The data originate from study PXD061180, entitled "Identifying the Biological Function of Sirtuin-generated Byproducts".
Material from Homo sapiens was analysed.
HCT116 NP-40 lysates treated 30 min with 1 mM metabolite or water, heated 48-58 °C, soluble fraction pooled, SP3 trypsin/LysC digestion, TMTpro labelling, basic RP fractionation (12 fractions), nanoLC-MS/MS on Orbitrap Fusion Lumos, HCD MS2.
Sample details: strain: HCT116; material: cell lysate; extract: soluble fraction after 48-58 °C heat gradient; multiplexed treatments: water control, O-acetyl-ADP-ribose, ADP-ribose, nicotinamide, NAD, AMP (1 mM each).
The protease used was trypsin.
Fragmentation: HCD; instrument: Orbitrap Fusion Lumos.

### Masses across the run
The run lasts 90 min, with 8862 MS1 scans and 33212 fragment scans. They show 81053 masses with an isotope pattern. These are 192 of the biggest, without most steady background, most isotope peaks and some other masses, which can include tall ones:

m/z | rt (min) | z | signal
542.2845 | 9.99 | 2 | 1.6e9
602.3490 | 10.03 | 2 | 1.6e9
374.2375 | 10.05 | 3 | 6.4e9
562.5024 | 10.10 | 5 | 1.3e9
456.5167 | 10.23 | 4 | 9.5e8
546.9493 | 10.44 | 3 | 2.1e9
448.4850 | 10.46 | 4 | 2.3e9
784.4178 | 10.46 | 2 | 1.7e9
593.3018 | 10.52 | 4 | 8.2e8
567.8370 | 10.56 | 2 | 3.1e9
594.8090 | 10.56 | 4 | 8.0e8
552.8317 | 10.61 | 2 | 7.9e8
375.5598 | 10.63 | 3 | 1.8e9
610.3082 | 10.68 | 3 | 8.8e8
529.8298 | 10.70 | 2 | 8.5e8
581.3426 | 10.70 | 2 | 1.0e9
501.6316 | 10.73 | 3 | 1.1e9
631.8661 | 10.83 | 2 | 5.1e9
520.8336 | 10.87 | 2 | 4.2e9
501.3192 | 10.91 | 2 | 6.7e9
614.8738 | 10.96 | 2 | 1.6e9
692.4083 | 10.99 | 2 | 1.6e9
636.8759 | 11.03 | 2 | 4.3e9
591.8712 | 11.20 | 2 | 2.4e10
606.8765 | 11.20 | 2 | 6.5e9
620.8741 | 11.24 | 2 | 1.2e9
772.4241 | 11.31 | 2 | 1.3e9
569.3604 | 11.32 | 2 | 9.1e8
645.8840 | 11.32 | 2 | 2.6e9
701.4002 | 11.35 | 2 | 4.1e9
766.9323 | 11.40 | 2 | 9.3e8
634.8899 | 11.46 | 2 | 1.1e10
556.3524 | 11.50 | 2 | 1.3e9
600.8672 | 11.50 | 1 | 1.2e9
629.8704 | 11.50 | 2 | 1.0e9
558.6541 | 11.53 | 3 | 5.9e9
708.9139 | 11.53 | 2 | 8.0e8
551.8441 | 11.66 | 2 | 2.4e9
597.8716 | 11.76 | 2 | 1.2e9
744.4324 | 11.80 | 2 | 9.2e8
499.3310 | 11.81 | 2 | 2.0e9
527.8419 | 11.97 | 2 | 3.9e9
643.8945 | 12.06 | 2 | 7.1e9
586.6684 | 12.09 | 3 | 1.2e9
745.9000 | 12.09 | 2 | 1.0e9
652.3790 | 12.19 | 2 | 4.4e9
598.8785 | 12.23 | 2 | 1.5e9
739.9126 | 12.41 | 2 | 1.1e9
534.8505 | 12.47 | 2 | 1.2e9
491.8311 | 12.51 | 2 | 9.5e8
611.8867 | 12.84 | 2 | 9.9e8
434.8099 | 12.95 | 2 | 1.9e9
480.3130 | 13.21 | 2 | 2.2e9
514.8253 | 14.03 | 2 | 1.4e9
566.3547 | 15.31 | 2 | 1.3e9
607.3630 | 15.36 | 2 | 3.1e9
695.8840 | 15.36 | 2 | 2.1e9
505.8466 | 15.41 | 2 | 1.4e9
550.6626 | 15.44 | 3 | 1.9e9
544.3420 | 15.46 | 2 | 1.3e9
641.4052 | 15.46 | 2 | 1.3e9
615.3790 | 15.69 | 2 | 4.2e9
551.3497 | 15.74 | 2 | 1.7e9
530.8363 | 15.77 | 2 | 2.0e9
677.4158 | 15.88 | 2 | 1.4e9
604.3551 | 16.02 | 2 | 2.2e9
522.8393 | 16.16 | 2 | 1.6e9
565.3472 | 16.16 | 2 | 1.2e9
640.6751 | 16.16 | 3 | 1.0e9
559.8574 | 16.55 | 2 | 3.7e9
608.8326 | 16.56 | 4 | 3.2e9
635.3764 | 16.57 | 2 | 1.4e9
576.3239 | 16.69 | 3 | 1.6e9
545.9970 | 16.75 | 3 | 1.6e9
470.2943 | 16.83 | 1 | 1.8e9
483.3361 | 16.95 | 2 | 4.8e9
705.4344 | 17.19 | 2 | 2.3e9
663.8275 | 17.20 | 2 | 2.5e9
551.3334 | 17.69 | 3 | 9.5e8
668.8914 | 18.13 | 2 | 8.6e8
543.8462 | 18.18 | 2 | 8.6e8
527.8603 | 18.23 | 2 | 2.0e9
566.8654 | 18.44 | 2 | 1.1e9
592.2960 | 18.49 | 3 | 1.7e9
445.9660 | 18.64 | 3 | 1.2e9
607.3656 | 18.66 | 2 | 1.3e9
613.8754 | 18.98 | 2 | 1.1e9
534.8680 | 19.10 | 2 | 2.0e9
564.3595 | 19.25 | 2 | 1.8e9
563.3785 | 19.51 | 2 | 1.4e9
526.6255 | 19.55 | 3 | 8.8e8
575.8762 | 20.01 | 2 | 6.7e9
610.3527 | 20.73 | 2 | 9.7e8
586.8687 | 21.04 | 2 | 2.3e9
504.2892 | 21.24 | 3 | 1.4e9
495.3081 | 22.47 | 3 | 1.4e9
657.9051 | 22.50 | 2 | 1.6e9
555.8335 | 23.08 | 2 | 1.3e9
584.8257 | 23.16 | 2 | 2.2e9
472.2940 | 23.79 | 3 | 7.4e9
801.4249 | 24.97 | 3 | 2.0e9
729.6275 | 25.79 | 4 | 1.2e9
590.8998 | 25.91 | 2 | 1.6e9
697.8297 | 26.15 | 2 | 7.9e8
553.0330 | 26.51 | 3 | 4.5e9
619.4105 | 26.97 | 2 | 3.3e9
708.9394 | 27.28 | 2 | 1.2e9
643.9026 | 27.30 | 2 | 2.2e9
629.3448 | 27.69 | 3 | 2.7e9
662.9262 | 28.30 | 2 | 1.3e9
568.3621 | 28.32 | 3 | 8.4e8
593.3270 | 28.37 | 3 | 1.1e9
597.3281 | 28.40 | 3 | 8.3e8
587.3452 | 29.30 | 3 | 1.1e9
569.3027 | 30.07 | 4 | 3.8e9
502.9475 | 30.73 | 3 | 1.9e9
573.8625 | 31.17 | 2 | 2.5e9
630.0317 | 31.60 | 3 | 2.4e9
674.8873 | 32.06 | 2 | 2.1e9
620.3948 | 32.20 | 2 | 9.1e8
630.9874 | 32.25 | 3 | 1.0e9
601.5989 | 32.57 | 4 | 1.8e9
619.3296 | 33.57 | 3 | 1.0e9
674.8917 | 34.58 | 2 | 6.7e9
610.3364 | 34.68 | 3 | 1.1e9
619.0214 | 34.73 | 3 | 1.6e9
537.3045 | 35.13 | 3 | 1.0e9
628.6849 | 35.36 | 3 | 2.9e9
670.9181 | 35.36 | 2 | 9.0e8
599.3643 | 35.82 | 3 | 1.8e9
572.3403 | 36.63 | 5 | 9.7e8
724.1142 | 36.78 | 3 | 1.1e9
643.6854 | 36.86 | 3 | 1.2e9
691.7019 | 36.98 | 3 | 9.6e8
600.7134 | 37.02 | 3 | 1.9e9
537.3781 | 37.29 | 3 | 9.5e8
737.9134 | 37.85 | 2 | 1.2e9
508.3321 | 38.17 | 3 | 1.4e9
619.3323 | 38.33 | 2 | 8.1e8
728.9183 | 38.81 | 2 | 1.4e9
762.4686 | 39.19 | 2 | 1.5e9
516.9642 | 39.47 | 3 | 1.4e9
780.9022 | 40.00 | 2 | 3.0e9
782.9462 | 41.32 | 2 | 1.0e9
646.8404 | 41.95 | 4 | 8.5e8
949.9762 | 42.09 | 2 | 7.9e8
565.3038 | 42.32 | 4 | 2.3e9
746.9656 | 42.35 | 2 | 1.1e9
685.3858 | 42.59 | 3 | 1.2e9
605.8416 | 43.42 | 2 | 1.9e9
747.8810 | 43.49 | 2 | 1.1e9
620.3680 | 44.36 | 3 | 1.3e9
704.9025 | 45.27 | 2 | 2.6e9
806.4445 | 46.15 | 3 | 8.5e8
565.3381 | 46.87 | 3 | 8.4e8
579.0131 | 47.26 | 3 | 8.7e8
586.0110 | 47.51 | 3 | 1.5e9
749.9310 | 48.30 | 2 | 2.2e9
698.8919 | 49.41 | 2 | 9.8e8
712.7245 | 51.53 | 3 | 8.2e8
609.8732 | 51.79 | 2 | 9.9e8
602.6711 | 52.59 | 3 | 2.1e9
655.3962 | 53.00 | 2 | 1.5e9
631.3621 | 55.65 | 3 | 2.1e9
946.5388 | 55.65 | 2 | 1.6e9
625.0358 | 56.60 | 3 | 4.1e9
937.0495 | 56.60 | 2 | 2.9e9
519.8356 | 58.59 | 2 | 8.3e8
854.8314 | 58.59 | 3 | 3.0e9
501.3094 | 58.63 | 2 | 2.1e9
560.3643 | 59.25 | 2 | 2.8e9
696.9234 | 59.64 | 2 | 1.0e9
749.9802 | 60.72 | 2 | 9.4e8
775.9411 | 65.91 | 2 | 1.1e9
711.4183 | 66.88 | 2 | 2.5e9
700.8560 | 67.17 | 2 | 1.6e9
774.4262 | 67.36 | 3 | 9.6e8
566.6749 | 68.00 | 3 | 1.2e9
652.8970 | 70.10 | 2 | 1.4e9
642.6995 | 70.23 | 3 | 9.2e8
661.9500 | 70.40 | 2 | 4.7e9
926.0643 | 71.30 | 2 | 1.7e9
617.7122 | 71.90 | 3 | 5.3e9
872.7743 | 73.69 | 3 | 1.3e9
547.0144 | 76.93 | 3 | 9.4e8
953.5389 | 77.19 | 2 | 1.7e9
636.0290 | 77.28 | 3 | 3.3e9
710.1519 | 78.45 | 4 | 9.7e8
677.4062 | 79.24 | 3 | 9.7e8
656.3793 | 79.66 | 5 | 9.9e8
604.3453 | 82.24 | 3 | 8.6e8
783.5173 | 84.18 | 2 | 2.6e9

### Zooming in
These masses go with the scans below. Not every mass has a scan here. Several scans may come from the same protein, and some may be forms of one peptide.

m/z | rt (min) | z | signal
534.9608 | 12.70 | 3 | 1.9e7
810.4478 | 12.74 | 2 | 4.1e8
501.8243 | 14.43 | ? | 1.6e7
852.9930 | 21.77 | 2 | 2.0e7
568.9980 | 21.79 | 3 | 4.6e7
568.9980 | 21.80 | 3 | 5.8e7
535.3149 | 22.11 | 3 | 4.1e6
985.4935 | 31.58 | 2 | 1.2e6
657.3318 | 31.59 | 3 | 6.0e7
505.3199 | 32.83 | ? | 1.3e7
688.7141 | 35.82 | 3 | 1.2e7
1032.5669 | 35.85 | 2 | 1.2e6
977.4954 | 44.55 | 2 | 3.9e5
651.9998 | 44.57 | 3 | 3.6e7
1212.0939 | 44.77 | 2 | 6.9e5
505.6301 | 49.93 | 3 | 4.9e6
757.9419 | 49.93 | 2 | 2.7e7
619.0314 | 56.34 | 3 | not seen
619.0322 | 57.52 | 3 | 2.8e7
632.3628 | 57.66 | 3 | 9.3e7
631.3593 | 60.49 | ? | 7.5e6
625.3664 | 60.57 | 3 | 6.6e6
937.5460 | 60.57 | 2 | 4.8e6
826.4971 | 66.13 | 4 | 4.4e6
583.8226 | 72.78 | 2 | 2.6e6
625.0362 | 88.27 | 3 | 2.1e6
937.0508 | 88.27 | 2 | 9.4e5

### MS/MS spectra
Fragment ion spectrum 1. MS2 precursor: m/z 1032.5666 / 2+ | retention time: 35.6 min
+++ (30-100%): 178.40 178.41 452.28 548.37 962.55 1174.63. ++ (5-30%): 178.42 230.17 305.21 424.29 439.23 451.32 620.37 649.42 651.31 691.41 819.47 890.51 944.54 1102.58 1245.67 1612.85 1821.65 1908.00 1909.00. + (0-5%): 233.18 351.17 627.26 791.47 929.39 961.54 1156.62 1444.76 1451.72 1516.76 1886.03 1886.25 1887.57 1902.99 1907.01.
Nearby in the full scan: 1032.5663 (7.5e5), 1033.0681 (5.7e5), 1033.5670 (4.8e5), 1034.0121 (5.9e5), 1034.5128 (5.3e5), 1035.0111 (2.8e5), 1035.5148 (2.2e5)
Matched peaks: [(305.21, "intact tag"), (424.29, "a1"), (439.23, "PAAQA internal"), (451.32, "y1"), (452.28, "b1"), (548.37, "y2"), (620.37, "b3"), (627.26, "PDPSET internal"), (649.42, "y3"), (691.41, "b4"), (791.47, "a5"), (819.47, "b5"), (890.51, "b6"), (944.54, "y6-H2O"), (962.55, "y6"), (1102.58, "b8"), (1156.62, "y8-H2O"), (1174.63, "y8"), (1245.67, "y9"), (1444.76, "y11"), (1516.76, "b12"), (1612.85, "y13")]
Leading candidate: (+304.21)-FPAAQAPDPSETPK(+304.21)
Confidence: 0.99

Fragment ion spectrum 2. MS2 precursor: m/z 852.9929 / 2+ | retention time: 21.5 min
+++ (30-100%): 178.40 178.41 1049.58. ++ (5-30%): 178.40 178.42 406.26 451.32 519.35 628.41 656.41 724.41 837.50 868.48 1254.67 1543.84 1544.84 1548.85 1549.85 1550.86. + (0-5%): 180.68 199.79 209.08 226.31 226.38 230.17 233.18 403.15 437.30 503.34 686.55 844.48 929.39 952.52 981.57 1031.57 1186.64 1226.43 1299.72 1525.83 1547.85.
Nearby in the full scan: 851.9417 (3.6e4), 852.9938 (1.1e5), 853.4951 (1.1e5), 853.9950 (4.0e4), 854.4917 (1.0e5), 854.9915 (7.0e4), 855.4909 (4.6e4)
Matched peaks: [(406.26, "b1"), (451.32, "y1"), (519.35, "b2"), (628.41, "a3"), (656.41, "b3"), (724.41, "y4"), (837.50, "y5"), (844.48, "prec-NH3(2+)"), (868.48, "b5"), (952.52, "y6"), (981.57, "b6"), (1031.57, "y7-H2O"), (1049.58, "y7"), (1186.64, "y8"), (1254.67, "b9"), (1299.72, "y9")]
Leading candidate: (+304.21)-TLHPDLGTDK(+304.21)
Confidence: 0.99

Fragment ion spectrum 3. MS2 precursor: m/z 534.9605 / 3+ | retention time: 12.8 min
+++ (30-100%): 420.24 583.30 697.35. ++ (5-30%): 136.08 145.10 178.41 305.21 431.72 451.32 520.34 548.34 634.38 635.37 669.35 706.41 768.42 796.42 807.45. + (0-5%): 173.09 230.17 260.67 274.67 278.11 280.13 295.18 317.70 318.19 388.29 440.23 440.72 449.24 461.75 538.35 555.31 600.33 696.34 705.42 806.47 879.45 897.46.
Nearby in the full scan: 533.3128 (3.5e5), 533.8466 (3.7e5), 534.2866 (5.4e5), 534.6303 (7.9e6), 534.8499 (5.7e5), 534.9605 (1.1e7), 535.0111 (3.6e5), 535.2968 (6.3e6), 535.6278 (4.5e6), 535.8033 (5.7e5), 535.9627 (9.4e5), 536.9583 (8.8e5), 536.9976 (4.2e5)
Matched peaks: [(136.08, "Y immonium"), (145.10, "TA-CO internal"), (173.09, "TA internal"), (260.67, "y2-H2O(2+)"), (278.11, "YN internal"), (305.21, "intact tag"), (318.19, "y3(2+)"), (420.24, "b1"), (451.32, "y1"), (520.34, "y2-H2O"), (538.35, "y2"), (555.31, "a2"), (583.30, "b2"), (635.37, "y3"), (669.35, "a3"), (697.35, "b3"), (706.41, "y4"), (768.42, "a4"), (796.42, "b4"), (807.45, "y5"), (879.45, "b5-H2O"), (897.46, "b5")]
Leading candidate: (+304.21)-DYNVTAN(-17.03)SK(+304.21)
Confidence: 0.75

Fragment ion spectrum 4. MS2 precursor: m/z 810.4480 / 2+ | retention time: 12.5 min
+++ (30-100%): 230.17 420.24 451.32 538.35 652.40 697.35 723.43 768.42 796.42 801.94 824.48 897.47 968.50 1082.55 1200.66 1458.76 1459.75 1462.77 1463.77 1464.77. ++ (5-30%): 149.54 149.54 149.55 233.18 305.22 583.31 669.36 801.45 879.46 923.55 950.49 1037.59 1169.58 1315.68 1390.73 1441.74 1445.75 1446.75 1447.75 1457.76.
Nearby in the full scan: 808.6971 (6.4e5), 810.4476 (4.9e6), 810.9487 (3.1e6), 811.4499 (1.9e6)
Matched peaks: [(305.22, "intact tag"), (420.24, "b1"), (451.32, "y1"), (538.35, "y2"), (583.31, "b2"), (652.40, "y3"), (669.36, "a3"), (697.35, "b3"), (723.43, "y4"), (768.42, "a4"), (796.42, "b4"), (801.45, "prec-H2O(2+)"), (801.94, "prec-NH3(2+)"), (824.48, "y5"), (879.46, "b5-H2O"), (897.47, "b5"), (923.55, "y6"), (950.49, "b6-H2O"), (968.50, "b6"), (1037.59, "y7"), (1082.55, "b7"), (1169.58, "b8"), (1200.66, "y8")]
Leading candidate: (+304.21)-DYNVTANSK(+304.21)
Confidence: 0.99

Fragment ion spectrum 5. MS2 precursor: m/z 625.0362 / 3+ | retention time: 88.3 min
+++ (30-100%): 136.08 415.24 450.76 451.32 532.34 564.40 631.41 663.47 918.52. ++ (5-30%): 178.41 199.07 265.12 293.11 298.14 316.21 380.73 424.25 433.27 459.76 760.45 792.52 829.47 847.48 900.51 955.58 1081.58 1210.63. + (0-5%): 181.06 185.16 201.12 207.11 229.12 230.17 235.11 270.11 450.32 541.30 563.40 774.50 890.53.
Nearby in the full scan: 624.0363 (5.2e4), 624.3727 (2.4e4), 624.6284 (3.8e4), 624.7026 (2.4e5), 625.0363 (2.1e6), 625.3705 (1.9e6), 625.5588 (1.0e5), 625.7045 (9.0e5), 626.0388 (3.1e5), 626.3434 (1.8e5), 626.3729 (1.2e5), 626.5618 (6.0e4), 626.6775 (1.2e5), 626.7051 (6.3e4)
Matched peaks: [(136.08, "Y immonium"), (201.12, "VE-CO internal"), (207.11, "AY-CO internal"), (229.12, "VE internal"), (235.11, "AY internal"), (265.12, "YE-CO internal"), (293.11, "YE internal"), (433.27, "b1"), (451.32, "y1"), (532.34, "b2"), (564.40, "y2"), (631.41, "b3"), (663.47, "y3"), (760.45, "b4"), (774.50, "y4-H2O"), (792.52, "y4"), (829.47, "b5-H2O"), (847.48, "b5"), (890.53, "a6"), (900.51, "b6-H2O"), (918.52, "b6"), (955.58, "y5"), (1081.58, "b7"), (1210.63, "b8")]
Leading candidate: (+304.21)-QVVESAYEVIK(+304.21)
Confidence: 0.99

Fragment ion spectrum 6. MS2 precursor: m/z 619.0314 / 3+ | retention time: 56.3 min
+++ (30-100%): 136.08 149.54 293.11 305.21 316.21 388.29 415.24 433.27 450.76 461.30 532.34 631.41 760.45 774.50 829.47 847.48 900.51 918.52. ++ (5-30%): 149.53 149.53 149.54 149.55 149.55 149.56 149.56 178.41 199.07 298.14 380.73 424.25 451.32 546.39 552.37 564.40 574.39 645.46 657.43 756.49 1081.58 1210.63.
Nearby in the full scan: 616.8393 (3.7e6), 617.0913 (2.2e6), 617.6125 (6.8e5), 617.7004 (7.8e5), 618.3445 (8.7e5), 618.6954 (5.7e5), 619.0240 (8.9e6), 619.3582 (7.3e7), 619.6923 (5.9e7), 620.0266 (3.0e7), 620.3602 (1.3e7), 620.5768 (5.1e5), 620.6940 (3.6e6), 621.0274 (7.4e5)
Matched peaks: none
Leading candidate: not identified

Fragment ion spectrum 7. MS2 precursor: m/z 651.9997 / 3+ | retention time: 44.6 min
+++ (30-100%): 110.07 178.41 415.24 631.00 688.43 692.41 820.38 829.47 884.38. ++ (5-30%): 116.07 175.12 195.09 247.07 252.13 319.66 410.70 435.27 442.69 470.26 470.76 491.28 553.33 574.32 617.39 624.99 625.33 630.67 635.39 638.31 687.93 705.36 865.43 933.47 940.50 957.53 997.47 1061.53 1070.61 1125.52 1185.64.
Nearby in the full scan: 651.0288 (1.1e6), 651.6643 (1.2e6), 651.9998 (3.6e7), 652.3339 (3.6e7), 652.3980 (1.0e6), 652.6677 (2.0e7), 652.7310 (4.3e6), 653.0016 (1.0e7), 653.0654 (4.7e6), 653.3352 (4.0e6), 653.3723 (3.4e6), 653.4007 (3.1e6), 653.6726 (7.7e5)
Matched peaks: [(110.07, "H immonium"), (175.12, "y1"), (195.09, "HG internal"), (247.07, "MD internal"), (415.24, "y7(2+)"), (435.27, "y3"), (470.26, "y8-H2O(2+)"), (470.76, "y8-NH3(2+)"), (491.28, "b2"), (574.32, "b3-CH4SO"), (630.67, "prec-CH4SO(3+)"), (635.39, "y5"), (638.31, "b3"), (692.41, "y6"), (705.36, "b4-CH4SO"), (820.38, "b5-CH4SO"), (829.47, "y7"), (884.38, "b5"), (933.47, "b6-CH4SO"), (940.50, "y8-NH3"), (957.53, "y8"), (997.47, "b6"), (1061.53, "b7-CH4SO"), (1070.61, "y9"), (1125.52, "b7"), (1185.64, "y10")]
Leading candidate: (+304.21)-GEM(+15.99)MDLQHGSLFLR
Confidence: 0.99

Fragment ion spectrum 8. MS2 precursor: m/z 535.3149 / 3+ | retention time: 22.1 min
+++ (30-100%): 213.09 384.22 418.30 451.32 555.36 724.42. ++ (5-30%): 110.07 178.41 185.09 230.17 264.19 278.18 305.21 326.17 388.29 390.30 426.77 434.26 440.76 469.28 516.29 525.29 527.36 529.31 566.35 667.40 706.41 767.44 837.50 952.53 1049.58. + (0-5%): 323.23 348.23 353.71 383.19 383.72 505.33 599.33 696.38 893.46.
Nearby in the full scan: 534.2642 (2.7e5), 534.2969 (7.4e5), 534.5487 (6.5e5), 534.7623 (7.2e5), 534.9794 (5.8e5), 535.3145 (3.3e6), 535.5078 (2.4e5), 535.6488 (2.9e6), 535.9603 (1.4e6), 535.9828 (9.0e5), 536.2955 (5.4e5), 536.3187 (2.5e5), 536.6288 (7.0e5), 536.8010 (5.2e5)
Relative to scan 2, the neutral mass is about 101.05 Da lighter. The peaks in common include scan 2's y1, y4, y5, y6 and y7. Moved by the same mass: scan 2's b2 to 418.30 (b1 here), b3 to 555.36 (b2 here), b5 to 767.44 (b4 here).
Matched peaks: [(110.07, "H immonium"), (185.09, "PD-CO internal"), (213.09, "PD internal"), (278.18, "b2(2+)"), (305.21, "intact tag"), (326.17, "PDL internal"), (353.71, "y4-H2O(2+)"), (383.19, "PDLG internal"), (384.22, "b4(2+)"), (390.30, "a1"), (418.30, "b1"), (440.76, "b5(2+)"), (451.32, "y1"), (469.28, "b6(2+)"), (516.29, "y7-H2O(2+)"), (525.29, "y7(2+)"), (527.36, "a2"), (529.31, "prec-H2O(3+)"), (555.36, "b2"), (566.35, "y2"), (667.40, "y3"), (706.41, "y4-H2O"), (724.42, "y4"), (767.44, "b4"), (837.50, "y5"), (952.53, "y6"), (1049.58, "y7")]
Leading candidate: (+304.21)-LHPDLGTDK(+304.21)
Confidence: 0.99

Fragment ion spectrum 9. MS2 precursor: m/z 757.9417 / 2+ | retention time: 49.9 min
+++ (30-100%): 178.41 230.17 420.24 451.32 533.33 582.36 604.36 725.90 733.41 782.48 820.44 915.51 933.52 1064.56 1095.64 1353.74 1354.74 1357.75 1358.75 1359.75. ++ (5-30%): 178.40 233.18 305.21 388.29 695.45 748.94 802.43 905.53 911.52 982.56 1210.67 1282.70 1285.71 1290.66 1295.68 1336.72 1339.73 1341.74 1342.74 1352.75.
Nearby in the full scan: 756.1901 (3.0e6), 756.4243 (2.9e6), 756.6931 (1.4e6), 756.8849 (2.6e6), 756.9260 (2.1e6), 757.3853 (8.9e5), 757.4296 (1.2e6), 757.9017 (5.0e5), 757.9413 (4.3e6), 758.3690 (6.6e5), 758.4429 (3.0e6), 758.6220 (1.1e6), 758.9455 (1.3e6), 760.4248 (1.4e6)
Matched peaks: [(305.21, "intact tag"), (420.24, "b1"), (451.32, "y1"), (533.33, "b2"), (582.36, "y2"), (604.36, "b3"), (695.45, "y3"), (733.41, "b4"), (748.94, "prec-H2O(2+)"), (782.48, "y4"), (802.43, "b5-H2O"), (820.44, "b5"), (905.53, "a6"), (911.52, "y5"), (915.51, "b6-H2O"), (933.52, "b6"), (982.56, "y6"), (1064.56, "b7"), (1095.64, "y7")]
Leading candidate: (+304.21)-DLAESIMK(+304.21)
Confidence: 0.99

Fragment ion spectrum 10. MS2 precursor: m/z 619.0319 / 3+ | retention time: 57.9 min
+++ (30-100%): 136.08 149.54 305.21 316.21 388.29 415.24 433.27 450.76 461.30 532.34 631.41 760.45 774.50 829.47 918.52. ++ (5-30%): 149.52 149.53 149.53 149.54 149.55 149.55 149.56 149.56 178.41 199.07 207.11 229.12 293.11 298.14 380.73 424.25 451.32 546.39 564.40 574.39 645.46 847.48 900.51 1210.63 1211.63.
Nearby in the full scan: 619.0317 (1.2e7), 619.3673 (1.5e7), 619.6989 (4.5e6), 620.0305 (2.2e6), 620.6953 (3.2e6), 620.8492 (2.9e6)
Matched peaks: none
Leading candidate: unassigned

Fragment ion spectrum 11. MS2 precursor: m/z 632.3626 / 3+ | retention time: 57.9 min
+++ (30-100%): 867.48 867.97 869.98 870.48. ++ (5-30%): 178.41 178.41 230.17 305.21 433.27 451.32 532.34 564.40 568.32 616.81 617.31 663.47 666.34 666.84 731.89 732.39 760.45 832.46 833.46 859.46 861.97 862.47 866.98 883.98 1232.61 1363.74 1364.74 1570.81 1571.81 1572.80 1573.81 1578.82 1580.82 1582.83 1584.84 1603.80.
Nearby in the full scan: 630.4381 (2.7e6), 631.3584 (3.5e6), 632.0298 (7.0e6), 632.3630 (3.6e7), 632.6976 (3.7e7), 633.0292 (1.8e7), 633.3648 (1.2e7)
Matched peaks: [(305.21, "intact tag"), (433.27, "b1"), (451.32, "y1"), (532.34, "b2"), (564.40, "y2"), (568.32, "y7(2+)"), (663.47, "y3"), (760.45, "b4"), (1232.61, "b8"), (1363.74, "y9"), (1364.74, "y9 iso1")]
Leading candidate: (+304.21)-QVVESAYEVIK(+304.21) with a sodium ion in place of a proton (+21.982 Da) (unlocalised)
Confidence: 0.40

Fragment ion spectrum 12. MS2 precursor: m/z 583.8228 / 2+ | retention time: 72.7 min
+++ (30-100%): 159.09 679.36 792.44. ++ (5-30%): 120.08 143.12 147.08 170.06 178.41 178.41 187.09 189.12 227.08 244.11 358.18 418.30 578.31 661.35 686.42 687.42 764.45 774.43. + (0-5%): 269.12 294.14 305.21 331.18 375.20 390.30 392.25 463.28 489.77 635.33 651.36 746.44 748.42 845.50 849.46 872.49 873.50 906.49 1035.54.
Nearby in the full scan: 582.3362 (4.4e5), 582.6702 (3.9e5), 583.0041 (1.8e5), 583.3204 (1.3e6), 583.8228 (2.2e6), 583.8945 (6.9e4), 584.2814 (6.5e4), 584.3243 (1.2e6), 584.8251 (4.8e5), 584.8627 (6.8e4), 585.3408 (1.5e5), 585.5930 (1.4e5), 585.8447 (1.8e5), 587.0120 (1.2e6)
Matched peaks: [(159.09, "W immonium"), (189.12, "y2"), (244.11, "WG internal"), (305.21, "intact tag"), (375.20, "y3"), (392.25, "b1"), (463.28, "b2"), (578.31, "b3"), (651.36, "a4"), (661.35, "b4-H2O"), (679.36, "b4"), (764.45, "a5"), (774.43, "b5-H2O"), (792.44, "b5"), (1035.54, "b7")]
Leading candidate: (+304.21)-SADTLWGI
Confidence: 0.99

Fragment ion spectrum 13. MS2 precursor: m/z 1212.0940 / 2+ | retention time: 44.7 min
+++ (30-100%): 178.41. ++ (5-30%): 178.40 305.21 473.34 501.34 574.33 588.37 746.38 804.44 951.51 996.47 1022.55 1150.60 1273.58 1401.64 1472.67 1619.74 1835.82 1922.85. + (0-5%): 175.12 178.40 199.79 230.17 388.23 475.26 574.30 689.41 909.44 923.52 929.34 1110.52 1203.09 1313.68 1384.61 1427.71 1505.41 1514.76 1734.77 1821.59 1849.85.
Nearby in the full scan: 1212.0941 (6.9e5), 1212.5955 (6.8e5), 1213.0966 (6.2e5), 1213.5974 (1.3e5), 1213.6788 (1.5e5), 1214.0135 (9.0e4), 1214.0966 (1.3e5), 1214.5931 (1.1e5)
Matched peaks: [(175.12, "y1"), (305.21, "intact tag"), (388.23, "y4"), (473.34, "a2"), (475.26, "y5"), (501.34, "b2"), (574.33, "y6"), (588.37, "b3"), (689.41, "b4"), (746.38, "y8"), (804.44, "b5"), (909.44, "y9"), (923.52, "a6"), (951.51, "b6"), (996.47, "y10"), (1022.55, "b7"), (1110.52, "y11"), (1150.60, "b8"), (1203.09, "prec-H2O(2+)"), (1273.58, "y12"), (1313.68, "b9"), (1384.61, "y13-NH3"), (1401.64, "y13"), (1427.71, "b10"), (1472.67, "y14"), (1619.74, "y15"), (1734.77, "y16"), (1835.82, "y17"), (1849.85, "b14"), (1922.85, "y18")]
Leading candidate: (+304.21)-PVSTDFAQYNSYGDVSGGVR
Confidence: 0.99

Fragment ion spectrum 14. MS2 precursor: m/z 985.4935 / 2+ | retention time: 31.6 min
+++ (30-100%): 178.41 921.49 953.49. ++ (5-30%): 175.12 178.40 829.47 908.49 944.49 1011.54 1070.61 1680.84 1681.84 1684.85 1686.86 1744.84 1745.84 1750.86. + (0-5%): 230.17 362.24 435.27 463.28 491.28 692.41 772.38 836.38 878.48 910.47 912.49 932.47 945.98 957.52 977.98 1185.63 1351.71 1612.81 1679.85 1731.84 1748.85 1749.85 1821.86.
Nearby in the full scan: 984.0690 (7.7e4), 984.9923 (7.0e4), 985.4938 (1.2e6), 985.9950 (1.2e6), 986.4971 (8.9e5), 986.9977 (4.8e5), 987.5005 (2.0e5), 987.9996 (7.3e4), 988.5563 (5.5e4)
Compared with scan 7, the neutral mass is about 16.00 Da heavier. Recurring here: scan 7's b2, y1, y3, y6, y7, y8, y9 and y10.
Matched peaks: [(175.12, "y1"), (362.24, "b1"), (435.27, "y3"), (463.28, "a2"), (491.28, "b2"), (692.41, "y6"), (829.47, "y7"), (836.38, "b5-CH4SO"), (953.49, "prec-CH4SO(2+)"), (957.52, "y8"), (1070.61, "y9"), (1185.63, "y10")]
Leading candidate: (+304.21)-GEM(+15.99)M(+15.99)DLQHGSLFLR
Confidence: 0.90

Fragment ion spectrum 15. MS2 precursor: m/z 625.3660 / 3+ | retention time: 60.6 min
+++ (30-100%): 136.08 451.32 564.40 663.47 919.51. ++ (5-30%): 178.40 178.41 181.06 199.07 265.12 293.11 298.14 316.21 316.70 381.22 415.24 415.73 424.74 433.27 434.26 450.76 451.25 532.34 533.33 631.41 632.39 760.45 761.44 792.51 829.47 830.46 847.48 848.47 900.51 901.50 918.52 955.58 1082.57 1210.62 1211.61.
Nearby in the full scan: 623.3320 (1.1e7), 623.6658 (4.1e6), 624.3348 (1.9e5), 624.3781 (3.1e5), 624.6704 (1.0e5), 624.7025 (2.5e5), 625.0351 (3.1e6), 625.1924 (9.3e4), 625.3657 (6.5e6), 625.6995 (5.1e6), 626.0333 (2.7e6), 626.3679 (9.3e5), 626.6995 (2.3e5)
Relative to scan 5, this peptide measures about 0.99 Da heavier. The peaks in common include that scan's y1, y2, y3, y4 and y5. Moved by the same mass: that scan's b1 to 434.26, b2 to 533.33, b3 to 632.39, b4 to 761.44, b5 to 848.47.
Matched peaks: [(136.08, "Y immonium"), (265.12, "YE-CO internal"), (293.11, "YE internal"), (434.26, "b1"), (451.32, "y1"), (533.33, "b2"), (564.40, "y2"), (632.39, "b3"), (663.47, "y3"), (761.44, "b4"), (792.51, "y4"), (830.46, "b5-H2O"), (848.47, "b5"), (901.50, "b6-H2O"), (919.51, "b6"), (955.58, "y5"), (1082.57, "b7"), (1211.61, "b8")]
Leading candidate: (+304.21)-Q(+0.98)VVESAYEVIK(+304.21)
Confidence: 0.95

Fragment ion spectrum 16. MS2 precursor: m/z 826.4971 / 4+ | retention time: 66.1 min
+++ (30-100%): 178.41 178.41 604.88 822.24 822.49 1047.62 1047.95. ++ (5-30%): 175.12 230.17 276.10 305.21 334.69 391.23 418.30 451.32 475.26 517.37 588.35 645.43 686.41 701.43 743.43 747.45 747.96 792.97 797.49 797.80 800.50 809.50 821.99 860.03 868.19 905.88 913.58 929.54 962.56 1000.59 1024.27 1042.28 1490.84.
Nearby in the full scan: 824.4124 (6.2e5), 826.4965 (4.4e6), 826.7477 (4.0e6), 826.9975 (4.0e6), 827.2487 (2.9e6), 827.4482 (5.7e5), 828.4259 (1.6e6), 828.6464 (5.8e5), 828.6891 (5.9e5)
Matched peaks: [(175.12, "y1"), (305.21, "intact tag"), (418.30, "b1"), (475.26, "y5"), (517.37, "b2"), (588.35, "y6"), (604.88, "b6(2+)"), (686.41, "b7(2+)"), (701.43, "y7"), (743.43, "b8(2+)"), (792.97, "b9(2+)"), (800.50, "y8"), (809.50, "y13(2+)"), (821.99, "prec-H2O(4+)"), (822.24, "prec-NH3(4+)"), (822.49, "prec-NH3(4+) iso1"), (860.03, "y14(2+)"), (868.19, "b16(3+)"), (905.88, "b17(3+)"), (913.58, "y9"), (929.54, "y21(3+)"), (962.56, "y22(3+)")]
Leading candidate: (+304.21)-IVSGK(+304.21)DYNVTANSK(+304.21)LVIITAGAR
Confidence: 0.99

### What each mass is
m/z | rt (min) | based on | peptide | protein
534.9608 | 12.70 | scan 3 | (+304.21)-DYNVTAN(-17.03)SK(+304.21) (uncertain) | LDHA, if the peptide is right
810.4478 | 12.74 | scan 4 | (+304.21)-DYNVTANSK(+304.21) | LDHA
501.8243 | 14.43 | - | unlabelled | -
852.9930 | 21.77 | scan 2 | (+304.21)-TLHPDLGTDK(+304.21) | LDHA
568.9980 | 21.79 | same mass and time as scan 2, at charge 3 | (+304.21)-TLHPDLGTDK(+304.21) | LDHA
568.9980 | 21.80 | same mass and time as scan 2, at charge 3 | (+304.21)-TLHPDLGTDK(+304.21) | LDHA
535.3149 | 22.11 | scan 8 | (+304.21)-LHPDLGTDK(+304.21) | LDHA
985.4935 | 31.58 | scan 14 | (+304.21)-GEM(+15.99)M(+15.99)DLQHGSLFLR | LDHA
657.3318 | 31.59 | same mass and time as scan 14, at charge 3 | (+304.21)-GEM(+15.99)M(+15.99)DLQHGSLFLR | LDHA
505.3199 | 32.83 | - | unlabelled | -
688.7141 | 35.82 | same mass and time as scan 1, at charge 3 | (+304.21)-FPAAQAPDPSETPK(+304.21) | ABLIM1
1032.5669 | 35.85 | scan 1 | (+304.21)-FPAAQAPDPSETPK(+304.21) | ABLIM1
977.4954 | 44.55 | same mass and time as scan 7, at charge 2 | (+304.21)-GEM(+15.99)MDLQHGSLFLR | LDHA
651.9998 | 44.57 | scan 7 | (+304.21)-GEM(+15.99)MDLQHGSLFLR | LDHA
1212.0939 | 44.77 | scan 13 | (+304.21)-PVSTDFAQYNSYGDVSGGVR | ABLIM1
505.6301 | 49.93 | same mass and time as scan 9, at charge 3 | (+304.21)-DLAESIMK(+304.21) | LDHA
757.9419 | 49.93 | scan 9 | (+304.21)-DLAESIMK(+304.21) | LDHA
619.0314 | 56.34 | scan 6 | unlabelled | -
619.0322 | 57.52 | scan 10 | unlabelled | -
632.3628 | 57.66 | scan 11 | (+304.21)-QVVESAYEVIK(+304.21) with a sodium ion in place of a proton (+21.982 Da); the site is not settled (only a guess) | LDHA, if the peptide is right
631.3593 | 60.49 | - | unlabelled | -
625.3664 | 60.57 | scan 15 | (+304.21)-Q(+0.98)VVESAYEVIK(+304.21) | LDHA
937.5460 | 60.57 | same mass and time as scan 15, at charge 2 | (+304.21)-Q(+0.98)VVESAYEVIK(+304.21) | LDHA
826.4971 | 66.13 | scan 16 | (+304.21)-IVSGK(+304.21)DYNVTANSK(+304.21)LVIITAGAR | LDHA
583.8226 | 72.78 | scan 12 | (+304.21)-SADTLWGI | LDHA
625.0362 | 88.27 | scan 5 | (+304.21)-QVVESAYEVIK(+304.21) | LDHA
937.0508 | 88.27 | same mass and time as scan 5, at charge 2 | (+304.21)-QVVESAYEVIK(+304.21) | LDHA

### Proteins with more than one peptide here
- Scans 1 and 13: 2 peptides of Actin-binding LIM protein 1 (ABLIM1, O14639). These scans cover residues 550-563 and 667-686 of its 778 residues.
- Scans 2, 4, 5, 7, 8, 9, 12, 14, 15 and 16: 8 peptides of L-lactate dehydrogenase A chain (LDHA, P00338). These scans cover residues 60-73, 77-99, 213-222, 233-243, 258-265 and 319-326 of its 332 residues. Scans 3 and 11 may belong here too.